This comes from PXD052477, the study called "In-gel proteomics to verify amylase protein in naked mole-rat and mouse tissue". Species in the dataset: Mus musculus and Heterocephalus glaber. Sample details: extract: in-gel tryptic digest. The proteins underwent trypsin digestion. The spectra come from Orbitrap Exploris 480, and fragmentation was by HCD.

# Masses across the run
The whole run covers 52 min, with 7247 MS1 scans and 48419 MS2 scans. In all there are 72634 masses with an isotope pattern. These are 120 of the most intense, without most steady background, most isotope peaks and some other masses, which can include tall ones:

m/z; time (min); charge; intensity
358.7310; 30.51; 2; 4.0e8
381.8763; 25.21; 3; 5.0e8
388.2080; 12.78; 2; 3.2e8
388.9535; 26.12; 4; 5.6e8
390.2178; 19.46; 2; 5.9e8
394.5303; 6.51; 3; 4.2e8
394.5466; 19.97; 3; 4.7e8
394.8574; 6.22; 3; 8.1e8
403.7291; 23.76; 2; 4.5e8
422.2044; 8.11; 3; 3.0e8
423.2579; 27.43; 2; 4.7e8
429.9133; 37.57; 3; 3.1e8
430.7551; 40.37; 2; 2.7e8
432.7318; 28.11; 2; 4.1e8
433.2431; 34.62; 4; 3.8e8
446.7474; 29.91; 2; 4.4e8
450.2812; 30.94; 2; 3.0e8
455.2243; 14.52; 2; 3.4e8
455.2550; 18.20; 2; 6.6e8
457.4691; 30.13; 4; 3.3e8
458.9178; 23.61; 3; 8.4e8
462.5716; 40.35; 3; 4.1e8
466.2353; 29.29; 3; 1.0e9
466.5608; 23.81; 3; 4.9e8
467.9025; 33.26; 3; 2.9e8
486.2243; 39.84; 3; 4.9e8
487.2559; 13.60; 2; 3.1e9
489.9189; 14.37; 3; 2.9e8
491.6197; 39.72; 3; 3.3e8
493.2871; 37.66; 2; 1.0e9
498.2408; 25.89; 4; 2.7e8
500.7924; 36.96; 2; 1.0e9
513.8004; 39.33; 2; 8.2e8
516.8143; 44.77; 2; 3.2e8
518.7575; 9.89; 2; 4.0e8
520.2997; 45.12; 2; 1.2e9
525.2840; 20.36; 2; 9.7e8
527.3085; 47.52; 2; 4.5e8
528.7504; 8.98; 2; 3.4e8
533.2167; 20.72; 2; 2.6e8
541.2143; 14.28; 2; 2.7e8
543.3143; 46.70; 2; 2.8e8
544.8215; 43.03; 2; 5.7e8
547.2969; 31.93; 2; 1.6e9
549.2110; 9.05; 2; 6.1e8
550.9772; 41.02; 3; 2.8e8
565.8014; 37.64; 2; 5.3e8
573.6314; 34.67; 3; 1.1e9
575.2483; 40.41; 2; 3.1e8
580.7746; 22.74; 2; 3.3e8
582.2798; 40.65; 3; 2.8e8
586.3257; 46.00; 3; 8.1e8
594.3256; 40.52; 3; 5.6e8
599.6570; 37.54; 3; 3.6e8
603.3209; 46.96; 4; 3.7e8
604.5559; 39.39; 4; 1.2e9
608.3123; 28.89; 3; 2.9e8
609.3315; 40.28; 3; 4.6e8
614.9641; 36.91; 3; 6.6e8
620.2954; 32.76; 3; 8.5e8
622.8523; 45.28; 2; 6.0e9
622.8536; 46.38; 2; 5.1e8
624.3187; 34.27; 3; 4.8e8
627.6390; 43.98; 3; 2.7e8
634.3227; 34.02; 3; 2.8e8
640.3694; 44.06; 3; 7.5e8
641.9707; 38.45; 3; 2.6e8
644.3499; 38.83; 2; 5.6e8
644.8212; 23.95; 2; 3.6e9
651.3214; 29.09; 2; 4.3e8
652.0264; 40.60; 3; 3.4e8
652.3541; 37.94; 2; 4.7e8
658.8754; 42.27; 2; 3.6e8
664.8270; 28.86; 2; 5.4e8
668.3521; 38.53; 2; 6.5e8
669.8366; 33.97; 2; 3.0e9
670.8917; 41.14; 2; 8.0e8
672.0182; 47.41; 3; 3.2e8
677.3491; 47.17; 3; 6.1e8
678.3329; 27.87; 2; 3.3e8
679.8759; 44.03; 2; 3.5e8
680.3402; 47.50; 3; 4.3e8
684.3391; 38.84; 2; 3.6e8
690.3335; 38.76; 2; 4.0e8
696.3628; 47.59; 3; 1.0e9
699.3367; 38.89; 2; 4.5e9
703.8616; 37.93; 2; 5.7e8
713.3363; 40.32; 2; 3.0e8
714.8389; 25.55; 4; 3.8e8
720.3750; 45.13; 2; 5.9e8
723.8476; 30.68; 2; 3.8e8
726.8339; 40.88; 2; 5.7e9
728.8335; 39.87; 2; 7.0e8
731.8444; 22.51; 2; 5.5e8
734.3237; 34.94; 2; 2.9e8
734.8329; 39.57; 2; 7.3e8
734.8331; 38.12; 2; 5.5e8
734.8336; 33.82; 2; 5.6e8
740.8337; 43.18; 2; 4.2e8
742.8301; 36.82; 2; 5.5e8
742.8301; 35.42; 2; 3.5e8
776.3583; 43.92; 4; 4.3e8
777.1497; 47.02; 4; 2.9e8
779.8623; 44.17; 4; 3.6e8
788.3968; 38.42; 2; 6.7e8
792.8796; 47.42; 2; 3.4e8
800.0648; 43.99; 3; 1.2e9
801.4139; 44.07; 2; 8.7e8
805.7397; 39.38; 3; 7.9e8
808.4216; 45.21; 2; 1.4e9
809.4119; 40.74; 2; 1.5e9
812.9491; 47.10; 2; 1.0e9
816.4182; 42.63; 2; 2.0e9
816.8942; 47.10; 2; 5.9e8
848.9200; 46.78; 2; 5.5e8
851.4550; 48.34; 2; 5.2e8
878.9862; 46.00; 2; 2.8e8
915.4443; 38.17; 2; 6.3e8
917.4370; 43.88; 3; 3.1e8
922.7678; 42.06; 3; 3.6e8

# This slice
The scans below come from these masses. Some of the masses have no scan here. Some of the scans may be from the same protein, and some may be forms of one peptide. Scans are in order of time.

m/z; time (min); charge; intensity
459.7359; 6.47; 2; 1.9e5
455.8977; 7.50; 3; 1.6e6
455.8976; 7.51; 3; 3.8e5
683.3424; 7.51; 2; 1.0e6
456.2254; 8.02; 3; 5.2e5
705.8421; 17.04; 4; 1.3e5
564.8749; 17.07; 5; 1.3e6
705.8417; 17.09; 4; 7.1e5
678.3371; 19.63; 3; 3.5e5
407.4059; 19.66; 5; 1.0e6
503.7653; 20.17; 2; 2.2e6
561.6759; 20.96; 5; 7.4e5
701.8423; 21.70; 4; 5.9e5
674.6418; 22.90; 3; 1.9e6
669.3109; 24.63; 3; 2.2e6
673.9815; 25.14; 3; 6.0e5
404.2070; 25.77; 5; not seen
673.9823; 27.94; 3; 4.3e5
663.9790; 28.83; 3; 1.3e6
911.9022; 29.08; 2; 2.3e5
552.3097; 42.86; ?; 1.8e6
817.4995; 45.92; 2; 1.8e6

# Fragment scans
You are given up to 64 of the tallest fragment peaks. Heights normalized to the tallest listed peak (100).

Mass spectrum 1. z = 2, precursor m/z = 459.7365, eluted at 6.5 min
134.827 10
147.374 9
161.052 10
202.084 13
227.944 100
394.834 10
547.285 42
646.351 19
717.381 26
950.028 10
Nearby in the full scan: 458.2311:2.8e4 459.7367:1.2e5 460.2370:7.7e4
Identified fragments: 547.285 (y4+), 646.351 (y5+ +V), 717.381 (y6+ +A), 202.084 (b2+ +SN)
Call: SNAVEDRK
Estimated confidence: probable, 90%

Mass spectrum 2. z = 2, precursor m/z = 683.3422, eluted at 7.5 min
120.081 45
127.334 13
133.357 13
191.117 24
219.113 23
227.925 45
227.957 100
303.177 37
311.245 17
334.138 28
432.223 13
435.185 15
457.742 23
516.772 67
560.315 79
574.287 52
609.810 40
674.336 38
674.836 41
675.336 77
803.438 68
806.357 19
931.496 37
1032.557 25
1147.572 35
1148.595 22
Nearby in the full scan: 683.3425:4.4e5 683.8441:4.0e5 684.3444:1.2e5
Identified fragments: 303.177 (y2+ +QR), 432.223 (y3+ +E), 560.315 (y4+ +K), 675.336 (y5+ +D), 803.438 (y6+ +K), 931.496 (y7+ +Q), 1032.557 (y8+ +T), 516.772 (y8++), 1147.572 (y9+ +D), 574.287 (y9++), 609.810 (y10++ +A), 219.113 (b2+ +FA), 334.138 (b3+ +D), 435.185 (b4+ +T), 806.357 (b7+ +QKD), 457.742 (y7-NH3++), 191.117 (a2+), 674.336 (parent-H2O++), 674.836 (parent-NH3++), 120.081 (Imm-F)
Call: FADTQKDKEQR
Estimated confidence: confident, 99%

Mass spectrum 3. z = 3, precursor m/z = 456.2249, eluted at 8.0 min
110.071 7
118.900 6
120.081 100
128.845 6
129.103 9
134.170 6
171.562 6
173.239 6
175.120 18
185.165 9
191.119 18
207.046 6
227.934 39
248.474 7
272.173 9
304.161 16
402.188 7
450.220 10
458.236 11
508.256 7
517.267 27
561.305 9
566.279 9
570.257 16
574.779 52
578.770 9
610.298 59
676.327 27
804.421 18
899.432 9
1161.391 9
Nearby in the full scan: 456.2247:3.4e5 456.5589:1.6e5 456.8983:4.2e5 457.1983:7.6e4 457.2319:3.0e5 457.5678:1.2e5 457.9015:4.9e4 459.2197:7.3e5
Relative to scan 2, this peptide measures about 0.98 Da heavier. Moved by the same mass, divided by the ion's charge: scan 2's y2+ to 304.161, y4+ to 561.305, y5+ to 676.327, y6+ to 804.421, y8++ to 517.267.
Identified fragments: 175.120 (y1+ +R), 304.161 (y2+ +Q[+0.9840]), 561.305 (y4+ +KE), 676.327 (y5+ +D), 804.421 (y6+ +K), 517.267 (y8++ +TQ), 574.779 (y9++ +D), 610.298 (y10++ +A), 458.236 (y7-NH3++), 508.256 (y8-H2O++), 191.119 (a2+), 450.220 (parent-H2O+++), 120.081 (Imm-F)
Call: FADTQKDKEQ[+0.9840]R
Estimated confidence: confident, 99%

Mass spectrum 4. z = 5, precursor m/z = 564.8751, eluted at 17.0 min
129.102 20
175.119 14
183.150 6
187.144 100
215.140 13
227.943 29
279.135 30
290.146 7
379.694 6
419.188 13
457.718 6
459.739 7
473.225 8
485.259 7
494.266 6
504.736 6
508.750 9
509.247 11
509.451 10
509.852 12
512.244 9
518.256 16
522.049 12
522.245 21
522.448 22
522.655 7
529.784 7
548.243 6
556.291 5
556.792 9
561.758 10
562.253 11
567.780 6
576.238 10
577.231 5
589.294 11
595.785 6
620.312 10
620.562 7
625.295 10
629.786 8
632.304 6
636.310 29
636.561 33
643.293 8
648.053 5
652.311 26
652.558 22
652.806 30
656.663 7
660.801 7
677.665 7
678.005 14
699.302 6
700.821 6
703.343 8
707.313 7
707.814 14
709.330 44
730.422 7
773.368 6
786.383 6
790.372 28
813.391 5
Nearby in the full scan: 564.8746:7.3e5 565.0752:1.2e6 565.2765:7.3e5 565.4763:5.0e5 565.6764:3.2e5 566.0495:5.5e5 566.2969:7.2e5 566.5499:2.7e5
Identified fragments: 175.119 (y1+ +R), 290.146 (y2+ +D), 419.188 (y3+ +E), 518.256 (y4+ +V), 589.294 (y5+ +A), 703.343 (y6+ +N), 459.739 (y8++ +KS), 567.780 (y10++ +SE), 625.295 (y11++ +D), 660.801 (y12++ +A), 709.330 (y13++ +P), 473.225 (y13+++), 773.368 (y14++ +K), 522.049 (y23^5), 215.140 (b2+ +TL), 790.372 (b7+), 786.383 (b14++), 677.665 (b18+++), 700.821 (y13-NH3++), 629.786 (b11-NH3++), 187.144 (a2+), 485.259 (int HHPI), 576.238 (int PGM[+15.9949]HH), 522.245 (y23^5 isotope), 522.448 (y23^5 2nd isotope), 678.005 (b18+++ isotope)
Call: TLPGM[+15.9949]HHPIQM[+15.9949]KPADSEKSNAVEDR
Estimated confidence: confident, 98%

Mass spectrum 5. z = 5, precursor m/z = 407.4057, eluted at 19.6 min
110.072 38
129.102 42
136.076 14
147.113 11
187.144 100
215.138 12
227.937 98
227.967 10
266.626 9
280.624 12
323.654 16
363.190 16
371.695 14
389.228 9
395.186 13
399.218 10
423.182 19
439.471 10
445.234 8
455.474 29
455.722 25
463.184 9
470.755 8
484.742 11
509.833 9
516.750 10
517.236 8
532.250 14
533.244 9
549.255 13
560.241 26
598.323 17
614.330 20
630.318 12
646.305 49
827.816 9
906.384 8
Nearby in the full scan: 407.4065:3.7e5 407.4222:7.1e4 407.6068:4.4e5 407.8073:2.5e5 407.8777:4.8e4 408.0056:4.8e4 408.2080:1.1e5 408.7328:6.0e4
Identified fragments: 147.113 (y1+ +K), 363.190 (y3+ +SE), 549.255 (y5+ +AD), 646.305 (y6+ +P), 323.654 (y6++), 630.318 (y11++), 215.138 (b2+ +TL), 129.102 (y1-H2O+), 598.323 (y11-CH4SO++), 187.144 (a2+), 423.182 (int PGMH), 463.184 (int GMHH), 560.241 (int PGMHH), 614.330 (int PIQM[+15.9949]K), 110.072 (Imm-H)
Call: TLPGMHHPIQM[+15.9949]KPADSEK
Estimated confidence: probable, 85%
Could also be: TLPGM[+15.9949]HHPIQMKPADSEK, unlikely, 5%

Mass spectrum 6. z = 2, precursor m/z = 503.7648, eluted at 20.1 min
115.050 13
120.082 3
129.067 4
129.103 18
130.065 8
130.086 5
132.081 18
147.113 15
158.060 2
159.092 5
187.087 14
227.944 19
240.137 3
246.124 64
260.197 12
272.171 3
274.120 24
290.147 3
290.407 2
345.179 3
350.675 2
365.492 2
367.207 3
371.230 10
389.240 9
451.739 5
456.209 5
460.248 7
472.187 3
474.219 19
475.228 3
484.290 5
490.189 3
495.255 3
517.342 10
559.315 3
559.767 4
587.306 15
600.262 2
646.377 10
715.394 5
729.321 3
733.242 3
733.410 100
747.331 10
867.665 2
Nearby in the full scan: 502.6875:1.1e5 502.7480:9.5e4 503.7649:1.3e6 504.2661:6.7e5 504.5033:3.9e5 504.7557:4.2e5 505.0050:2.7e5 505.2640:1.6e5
Identified fragments: 147.113 (y1+ +K), 260.197 (y2+ +L), 389.240 (y3+ +E), 646.377 (y5+ +EK), 733.410 (y6+ +S), 367.207 (y6++), 460.248 (y7++ +W), 274.120 (b2+ +SW), 490.189 (b4+ +SE), 747.331 (b6+ +KE), 129.103 (y1-H2O+), 130.086 (y1-NH3+), 371.230 (y3-H2O+), 715.394 (y6-H2O+), 451.739 (y7-NH3++), 472.187 (b4-H2O+), 729.321 (b6-H2O+), 246.124 (a2+), 495.255 (parent-NH3++), 345.179 (int SEK), 474.219 (int SEKE), 159.092 (Imm-W)
Call: SWSEKELK
Estimated confidence: confident, 99%

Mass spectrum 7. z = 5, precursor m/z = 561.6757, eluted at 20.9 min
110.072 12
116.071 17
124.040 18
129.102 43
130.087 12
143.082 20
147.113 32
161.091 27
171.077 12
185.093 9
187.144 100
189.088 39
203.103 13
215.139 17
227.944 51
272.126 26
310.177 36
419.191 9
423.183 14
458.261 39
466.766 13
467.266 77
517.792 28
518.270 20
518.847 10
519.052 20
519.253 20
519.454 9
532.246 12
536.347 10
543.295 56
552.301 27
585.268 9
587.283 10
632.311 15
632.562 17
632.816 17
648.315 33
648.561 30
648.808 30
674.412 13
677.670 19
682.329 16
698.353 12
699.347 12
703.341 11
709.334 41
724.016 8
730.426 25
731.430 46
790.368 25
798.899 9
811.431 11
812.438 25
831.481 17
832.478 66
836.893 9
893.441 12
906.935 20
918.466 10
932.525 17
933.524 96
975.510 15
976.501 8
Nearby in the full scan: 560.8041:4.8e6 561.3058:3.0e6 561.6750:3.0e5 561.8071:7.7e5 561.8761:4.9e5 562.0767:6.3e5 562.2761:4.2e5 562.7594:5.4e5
Compared with scan 4, the neutral mass is about 16.00 Da lighter. The peaks in common include that scan's b2+, y3+, y6+ and y13++. Shifted by that mass, divided by the ion's charge: scan 4's y23^5 to 518.847.
Identified fragments: 419.191 (y3+ +EDR), 703.341 (y6+ +NAV), 790.368 (y7+ +S), 918.466 (y8+ +K), 709.334 (y13++), 677.670 (y18+++), 518.847 (y23^5), 215.139 (b2+ +TL), 187.144 (a2+), 110.072 (Imm-H), 519.052 (y23^5 isotope), 519.253 (y23^5 2nd isotope), 519.454 (y23^5 3rd isotope)
Call: TLPGMHHPIQM[+15.9949]KPADSEKSNAVEDR
Estimated confidence: possible, 55%
Could also be: TLPGM[+15.9949]HHPIQMKPADSEKSNAVEDR, unlikely, 35%

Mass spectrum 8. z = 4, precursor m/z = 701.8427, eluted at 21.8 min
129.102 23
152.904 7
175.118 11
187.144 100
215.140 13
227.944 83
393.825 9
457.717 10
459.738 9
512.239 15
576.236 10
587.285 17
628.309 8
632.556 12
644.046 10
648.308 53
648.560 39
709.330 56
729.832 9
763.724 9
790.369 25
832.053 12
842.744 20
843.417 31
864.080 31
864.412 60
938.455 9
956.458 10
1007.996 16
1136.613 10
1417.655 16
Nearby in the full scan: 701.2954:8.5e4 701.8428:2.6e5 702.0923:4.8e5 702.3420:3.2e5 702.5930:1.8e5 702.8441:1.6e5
Against scan 4, the neutral mass is about 16.00 Da lighter. Recurring here: scan 4's b2+, b7+, y1+, y8++ and y13++.
Identified fragments: 175.118 (y1+ +R), 459.738 (y8++), 1417.655 (y13+), 709.330 (y13++), 864.080 (y23+++), 648.308 (y23++++), 215.140 (b2+ +TL), 790.369 (b7+), 1007.996 (b18++), 187.144 (a2+), 576.236 (int PGM[+15.9949]HH), 648.560 (y23++++ isotope), 864.412 (y23+++ isotope)
Call: TLPGM[+15.9949]HHPIQMKPADSEKSNAVEDR
Estimated confidence: likely, 75%
Could also be: TLPGMHHPIQM[+15.9949]KPADSEKSNAVEDR, unlikely, 15%

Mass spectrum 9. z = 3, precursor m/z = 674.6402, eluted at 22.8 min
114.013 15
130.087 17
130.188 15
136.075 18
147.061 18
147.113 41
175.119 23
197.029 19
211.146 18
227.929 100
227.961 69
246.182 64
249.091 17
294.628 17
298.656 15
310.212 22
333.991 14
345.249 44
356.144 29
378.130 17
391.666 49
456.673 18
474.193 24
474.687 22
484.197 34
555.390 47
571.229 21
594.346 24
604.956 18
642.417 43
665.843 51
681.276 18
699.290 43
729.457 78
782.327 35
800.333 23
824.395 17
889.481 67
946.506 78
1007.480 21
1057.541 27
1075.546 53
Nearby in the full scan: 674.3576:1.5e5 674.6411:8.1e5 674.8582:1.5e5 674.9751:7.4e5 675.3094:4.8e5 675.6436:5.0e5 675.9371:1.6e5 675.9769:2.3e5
Identified fragments: 147.113 (y1+ +K), 246.182 (y2+ +V), 345.249 (y3+ +V), 555.390 (y5+ +PI), 642.417 (y6+ +S), 729.457 (y7+ +S), 889.481 (y8+ +C[+57.0215]), 946.506 (y9+ +G), 1075.546 (y10+ +E), 356.144 (b3+ +AM[+15.9949]H), 484.197 (b4+ +Q), 571.229 (b5+ +S), 699.290 (b6+ +Q), 800.333 (b7+ +T), 474.193 (b8++ +M[+15.9949]), 130.087 (y1-NH3+), 1057.541 (y10-H2O+), 681.276 (b6-H2O+), 782.327 (b7-H2O+), 391.666 (b7-H2O++), 211.146 (int PI), 249.091 (int TM[+15.9949]), 310.212 (int PIV)
Call: AM[+15.9949]HQSQTM[+15.9949]EGC[+57.0215]SSPIVVK
Estimated confidence: confident, 99%

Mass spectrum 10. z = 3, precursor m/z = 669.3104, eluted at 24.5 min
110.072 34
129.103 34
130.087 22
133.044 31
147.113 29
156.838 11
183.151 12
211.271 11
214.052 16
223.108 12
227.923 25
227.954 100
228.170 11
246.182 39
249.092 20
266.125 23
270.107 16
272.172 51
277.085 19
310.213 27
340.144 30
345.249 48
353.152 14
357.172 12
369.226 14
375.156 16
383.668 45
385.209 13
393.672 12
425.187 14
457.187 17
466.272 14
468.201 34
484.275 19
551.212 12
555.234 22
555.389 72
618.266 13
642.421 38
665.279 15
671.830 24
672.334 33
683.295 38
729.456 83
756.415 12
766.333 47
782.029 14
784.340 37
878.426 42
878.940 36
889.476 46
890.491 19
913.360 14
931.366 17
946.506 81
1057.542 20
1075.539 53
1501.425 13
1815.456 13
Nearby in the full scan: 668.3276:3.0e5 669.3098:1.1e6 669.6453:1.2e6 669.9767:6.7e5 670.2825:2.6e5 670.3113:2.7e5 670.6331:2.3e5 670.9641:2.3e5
Compared with scan 9, the neutral mass is about 15.99 Da lighter. Recurring here: scan 9's y2+, y3+, y5+, y6+, y7+, y8+, y9+ and y10+. Moved by the same mass: scan 9's b4+ to 468.201, b5+ to 555.234, b6+ to 683.295, b7+ to 784.340.
Identified fragments: 147.113 (y1+ +K), 246.182 (y2+ +V), 345.249 (y3+ +V), 555.389 (y5+ +PI), 642.421 (y6+ +S), 729.456 (y7+ +S), 889.476 (y8+ +C[+57.0215]), 946.506 (y9+ +G), 1075.539 (y10+ +E), 340.144 (b3+ +AMH), 468.201 (b4+ +Q), 555.234 (b5+ +S), 683.295 (b6+ +Q), 784.340 (b7+ +T), 931.366 (b8+ +M[+15.9949]), 129.103 (y1-H2O+), 130.087 (y1-NH3+), 228.170 (y2-H2O+), 1057.542 (y10-H2O+), 665.279 (b6-H2O+), 766.333 (b7-H2O+), 383.668 (b7-H2O++), 913.360 (b8-H2O+), 457.187 (b8-H2O++), 249.092 (int TM[+15.9949]), 266.125 (int HQ), 277.085 (int M[+15.9949]E), 310.213 (int PIV), 385.209 (int SSPI), 110.072 (Imm-H), 133.044 (Imm-C(cam))
Call: AMHQSQTM[+15.9949]EGC[+57.0215]SSPIVVK
Estimated confidence: confident, 99%

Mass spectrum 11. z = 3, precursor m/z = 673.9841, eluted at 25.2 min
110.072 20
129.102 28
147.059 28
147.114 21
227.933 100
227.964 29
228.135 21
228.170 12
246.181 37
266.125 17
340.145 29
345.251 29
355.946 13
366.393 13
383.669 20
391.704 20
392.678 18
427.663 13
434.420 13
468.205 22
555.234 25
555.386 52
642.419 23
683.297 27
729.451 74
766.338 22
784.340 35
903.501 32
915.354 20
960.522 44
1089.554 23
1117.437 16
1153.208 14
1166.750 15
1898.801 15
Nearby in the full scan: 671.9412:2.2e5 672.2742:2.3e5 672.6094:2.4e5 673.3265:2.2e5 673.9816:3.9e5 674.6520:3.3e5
Relative to scan 9, the neutral mass is about 1.97 Da lighter. Shared peaks include scan 9's y1+, y2+, y3+, y5+, y6+ and y7+.
Identified fragments: 147.114 (y1+ +K), 246.181 (y2+ +V), 345.251 (y3+ +V), 555.386 (y5+ +PI), 642.419 (y6+ +S), 729.451 (y7+ +S), 903.501 (y8+ +C[+71.0371]), 960.522 (y9+ +G), 1089.554 (y10+ +E), 340.145 (b3+ +AMH), 468.205 (b4+ +Q), 555.234 (b5+ +S), 683.297 (b6+ +Q), 784.340 (b7+ +T), 392.678 (b7++), 1117.437 (b10+ +M[+15.9949]EG), 129.102 (y1-H2O+), 228.170 (y2-H2O+), 766.338 (b7-H2O+), 383.669 (b7-H2O++), 266.125 (int HQ), 110.072 (Imm-H)
Call: AMHQSQTM[+15.9949]EGC[+71.0371]SSPIVVK
Estimated confidence: probable, 90%

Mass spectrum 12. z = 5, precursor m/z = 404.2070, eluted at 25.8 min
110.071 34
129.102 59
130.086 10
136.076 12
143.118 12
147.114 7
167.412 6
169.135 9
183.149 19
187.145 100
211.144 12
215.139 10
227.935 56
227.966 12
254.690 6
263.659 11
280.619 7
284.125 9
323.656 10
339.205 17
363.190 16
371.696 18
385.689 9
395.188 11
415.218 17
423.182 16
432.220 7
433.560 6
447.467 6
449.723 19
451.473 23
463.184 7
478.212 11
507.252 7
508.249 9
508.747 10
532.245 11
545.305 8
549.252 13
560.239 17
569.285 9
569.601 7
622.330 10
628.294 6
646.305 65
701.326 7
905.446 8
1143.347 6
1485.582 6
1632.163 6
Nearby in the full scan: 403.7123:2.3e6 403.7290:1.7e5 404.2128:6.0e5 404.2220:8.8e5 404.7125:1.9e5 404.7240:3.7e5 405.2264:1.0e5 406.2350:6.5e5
Relative to scan 5, the neutral mass is about 15.99 Da lighter. Recurring here: that scan's b2+, y1+, y3+, y5+, y6+ and y6++. Moved by the same mass, divided by the ion's charge: scan 5's y11++ to 622.330.
Identified fragments: 147.114 (y1+ +K), 363.190 (y3+ +SE), 478.212 (y4+ +D), 549.252 (y5+ +A), 646.305 (y6+ +P), 323.656 (y6++), 905.446 (y8+ +MK), 622.330 (y11++ +PIQ), 415.218 (y11+++), 569.285 (y15+++), 215.139 (b2+ +TL), 129.102 (y1-H2O+), 130.086 (y1-NH3+), 628.294 (y6-H2O+), 508.249 (y9-H2O++), 508.747 (y9-NH3++), 187.145 (a2+), 183.149 (int LP-CO), 211.144 (int LP), 284.125 (int PAD), 339.205 (int PIQ), 423.182 (int PGMH), 560.239 (int PGMHH), 110.071 (Imm-H)
Call: TLPGMHHPIQMKPADSEK
Estimated confidence: confident, 99%

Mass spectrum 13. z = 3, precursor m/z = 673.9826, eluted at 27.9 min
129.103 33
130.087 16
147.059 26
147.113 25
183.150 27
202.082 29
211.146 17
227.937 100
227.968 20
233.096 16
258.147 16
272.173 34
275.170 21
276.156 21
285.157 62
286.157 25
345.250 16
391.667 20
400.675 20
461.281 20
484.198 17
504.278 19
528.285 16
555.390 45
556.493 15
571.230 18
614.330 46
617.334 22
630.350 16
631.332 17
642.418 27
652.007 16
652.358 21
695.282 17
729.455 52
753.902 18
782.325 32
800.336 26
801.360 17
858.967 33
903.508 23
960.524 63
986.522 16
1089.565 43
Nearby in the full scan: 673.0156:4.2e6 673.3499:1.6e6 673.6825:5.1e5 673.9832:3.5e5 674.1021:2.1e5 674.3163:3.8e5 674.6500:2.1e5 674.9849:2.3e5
The same precursor as scan 11, but 3 min later. A modification may sit on another residue here, which would move the fragments between the two sites. Shared peaks include scan 11's y1+, y3+, y5+, y6+, y7+, y8+, y9+ and y10+.
Identified fragments: 147.113 (y1+ +K), 345.250 (y3+ +VV), 555.390 (y5+ +PI), 642.418 (y6+ +S), 729.455 (y7+ +S), 903.508 (y8+ +C[+71.0371]), 960.524 (y9+ +G), 1089.565 (y10+ +E), 484.198 (b4+), 571.230 (b5+ +S), 800.336 (b7+ +QT), 400.675 (b7++), 129.103 (y1-H2O+), 130.087 (y1-NH3+), 782.325 (b7-H2O+), 391.667 (b7-H2O++)
Call: AM[+15.9949]HQSQTMEGC[+71.0371]SSPIVVK
Estimated confidence: probable, 85%
Could also be: another sequence or form, unlikely, 15%

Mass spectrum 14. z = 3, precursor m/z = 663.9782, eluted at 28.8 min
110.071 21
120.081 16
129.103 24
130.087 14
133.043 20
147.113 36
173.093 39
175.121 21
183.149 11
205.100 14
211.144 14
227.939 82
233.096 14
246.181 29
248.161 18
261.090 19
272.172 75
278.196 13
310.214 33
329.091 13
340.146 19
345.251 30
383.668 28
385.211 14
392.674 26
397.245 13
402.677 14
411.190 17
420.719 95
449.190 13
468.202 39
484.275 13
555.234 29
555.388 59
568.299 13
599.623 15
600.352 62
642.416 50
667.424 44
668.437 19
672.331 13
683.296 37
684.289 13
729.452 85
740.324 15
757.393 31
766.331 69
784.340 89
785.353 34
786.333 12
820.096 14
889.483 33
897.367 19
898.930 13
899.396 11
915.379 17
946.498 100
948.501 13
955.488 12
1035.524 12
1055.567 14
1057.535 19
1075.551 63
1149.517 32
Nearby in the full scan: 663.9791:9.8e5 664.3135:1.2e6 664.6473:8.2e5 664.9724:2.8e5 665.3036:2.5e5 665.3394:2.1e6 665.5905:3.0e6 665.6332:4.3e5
Relative to scan 10, the neutral mass is about 16.00 Da lighter. Shared peaks include scan 10's y2+, y3+, y5+, y6+, y7+, y8+, y9+ and y10+. Moved by the same mass: scan 10's b8+ to 915.379.
Identified fragments: 147.113 (y1+ +K), 246.181 (y2+ +V), 345.251 (y3+ +V), 555.388 (y5+ +PI), 278.196 (y5++), 642.416 (y6+ +S), 729.452 (y7+ +S), 889.483 (y8+ +C[+57.0215]), 946.498 (y9+ +G), 1075.551 (y10+ +E), 340.146 (b3+ +AMH), 468.202 (b4+ +Q), 555.234 (b5+ +S), 683.296 (b6+ +Q), 784.340 (b7+ +T), 392.674 (b7++), 915.379 (b8+ +M), 129.103 (y1-H2O+), 130.087 (y1-NH3+), 1057.535 (y10-H2O+), 766.331 (b7-H2O+), 383.668 (b7-H2O++), 897.367 (b8-H2O+), 449.190 (b8-H2O++), 183.149 (int PI-CO), 205.100 (int TM-CO), 211.144 (int PI), 233.096 (int TM), 261.090 (int ME), 310.214 (int PIV), 385.211 (int SSPI), 397.245 (int SPIV), 110.071 (Imm-H), 133.043 (Imm-C(cam))
Call: AMHQSQTMEGC[+57.0215]SSPIVVK
Estimated confidence: confident, 99%

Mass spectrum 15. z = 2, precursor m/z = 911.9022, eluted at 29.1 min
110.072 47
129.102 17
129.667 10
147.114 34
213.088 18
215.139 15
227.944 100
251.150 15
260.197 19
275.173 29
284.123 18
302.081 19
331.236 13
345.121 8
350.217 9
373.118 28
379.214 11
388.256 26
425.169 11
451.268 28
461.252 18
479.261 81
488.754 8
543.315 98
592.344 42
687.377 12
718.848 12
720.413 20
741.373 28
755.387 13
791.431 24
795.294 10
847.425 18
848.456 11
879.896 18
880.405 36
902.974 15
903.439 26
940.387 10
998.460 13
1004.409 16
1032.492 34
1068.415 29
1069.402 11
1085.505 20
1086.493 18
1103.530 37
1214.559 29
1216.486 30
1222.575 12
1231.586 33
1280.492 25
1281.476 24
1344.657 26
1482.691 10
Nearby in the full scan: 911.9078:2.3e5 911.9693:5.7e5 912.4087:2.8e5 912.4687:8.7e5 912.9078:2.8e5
Identified fragments: 147.114 (y1+ +K), 260.197 (y2+ +I), 331.236 (y3+ +A), 543.315 (y5+ +PD), 755.387 (y7+ +PD), 1085.505 (y10+ +SDQ), 1222.575 (y11+ +H), 302.081 (b3+ +M[+15.9949]N[-17.0265]G), 373.118 (b4+ +A), 1068.415 (b10+), 1280.492 (b12+ +PD), 129.102 (y1-H2O+), 1004.409 (b10-CH4SO+), 1216.486 (b12-CH4SO+), 345.121 (a4+), 879.896 (parent-CH4SO++), 284.123 (int PDA), 425.169 (int PDPD), 110.072 (Imm-H), 880.405 (parent-CH4SO++ isotope)
Call: M[+15.9949]N[-17.0265]GALDHSDQPDPDAIK
Estimated confidence: likely, 75%
Could also be: another sequence or form, unlikely, 25%

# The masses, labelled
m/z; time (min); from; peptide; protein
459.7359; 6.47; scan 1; SNAVEDRK; Celf2
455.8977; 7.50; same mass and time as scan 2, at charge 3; FADTQKDKEQR; Celf2
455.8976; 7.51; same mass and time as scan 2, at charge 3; FADTQKDKEQR; Celf2
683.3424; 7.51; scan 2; FADTQKDKEQR; Celf2
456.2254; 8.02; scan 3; FADTQKDKEQ[+0.9840]R; Celf2
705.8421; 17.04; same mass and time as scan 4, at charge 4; TLPGM[+15.9949]HHPIQM[+15.9949]KPADSEKSNAVEDR; Celf2
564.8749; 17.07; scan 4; TLPGM[+15.9949]HHPIQM[+15.9949]KPADSEKSNAVEDR; Celf2
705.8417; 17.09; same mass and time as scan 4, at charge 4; TLPGM[+15.9949]HHPIQM[+15.9949]KPADSEKSNAVEDR; Celf2
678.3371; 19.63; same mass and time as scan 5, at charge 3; TLPGMHHPIQM[+15.9949]KPADSEK (site uncertain); Celf2
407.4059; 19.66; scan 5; TLPGMHHPIQM[+15.9949]KPADSEK (site uncertain); Celf2
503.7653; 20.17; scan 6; SWSEKELK; Celf2
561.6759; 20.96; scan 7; TLPGMHHPIQM[+15.9949]KPADSEKSNAVEDR (site uncertain); Celf2
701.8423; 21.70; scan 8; TLPGM[+15.9949]HHPIQMKPADSEKSNAVEDR (site uncertain); Celf2
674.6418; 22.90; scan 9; AM[+15.9949]HQSQTM[+15.9949]EGC[+57.0215]SSPIVVK; Celf2
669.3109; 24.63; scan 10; AMHQSQTM[+15.9949]EGC[+57.0215]SSPIVVK; Celf2
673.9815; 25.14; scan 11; AMHQSQTM[+15.9949]EGC[+71.0371]SSPIVVK; Celf2
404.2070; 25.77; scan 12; TLPGMHHPIQMKPADSEK; Celf2
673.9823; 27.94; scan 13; AM[+15.9949]HQSQTMEGC[+71.0371]SSPIVVK; Celf2
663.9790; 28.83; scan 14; AMHQSQTMEGC[+57.0215]SSPIVVK; Celf2
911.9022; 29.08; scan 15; M[+15.9949]N[-17.0265]GALDHSDQPDPDAIK (uncertain); Celf2, if the peptide is right
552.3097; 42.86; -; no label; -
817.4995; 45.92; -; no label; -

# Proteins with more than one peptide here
- Scans 1, 2, 3, 4, 5, 6, 7, 8, 9, 10, 11, 12, 13 and 14: 6 peptides of CUGBP Elav-like family member 2 (Celf2, Q9Z0H4, Mus musculus). These scans cover residues 50-57, 108-133 and 191-219 of its 508 residues. Scan 15 may belong here too.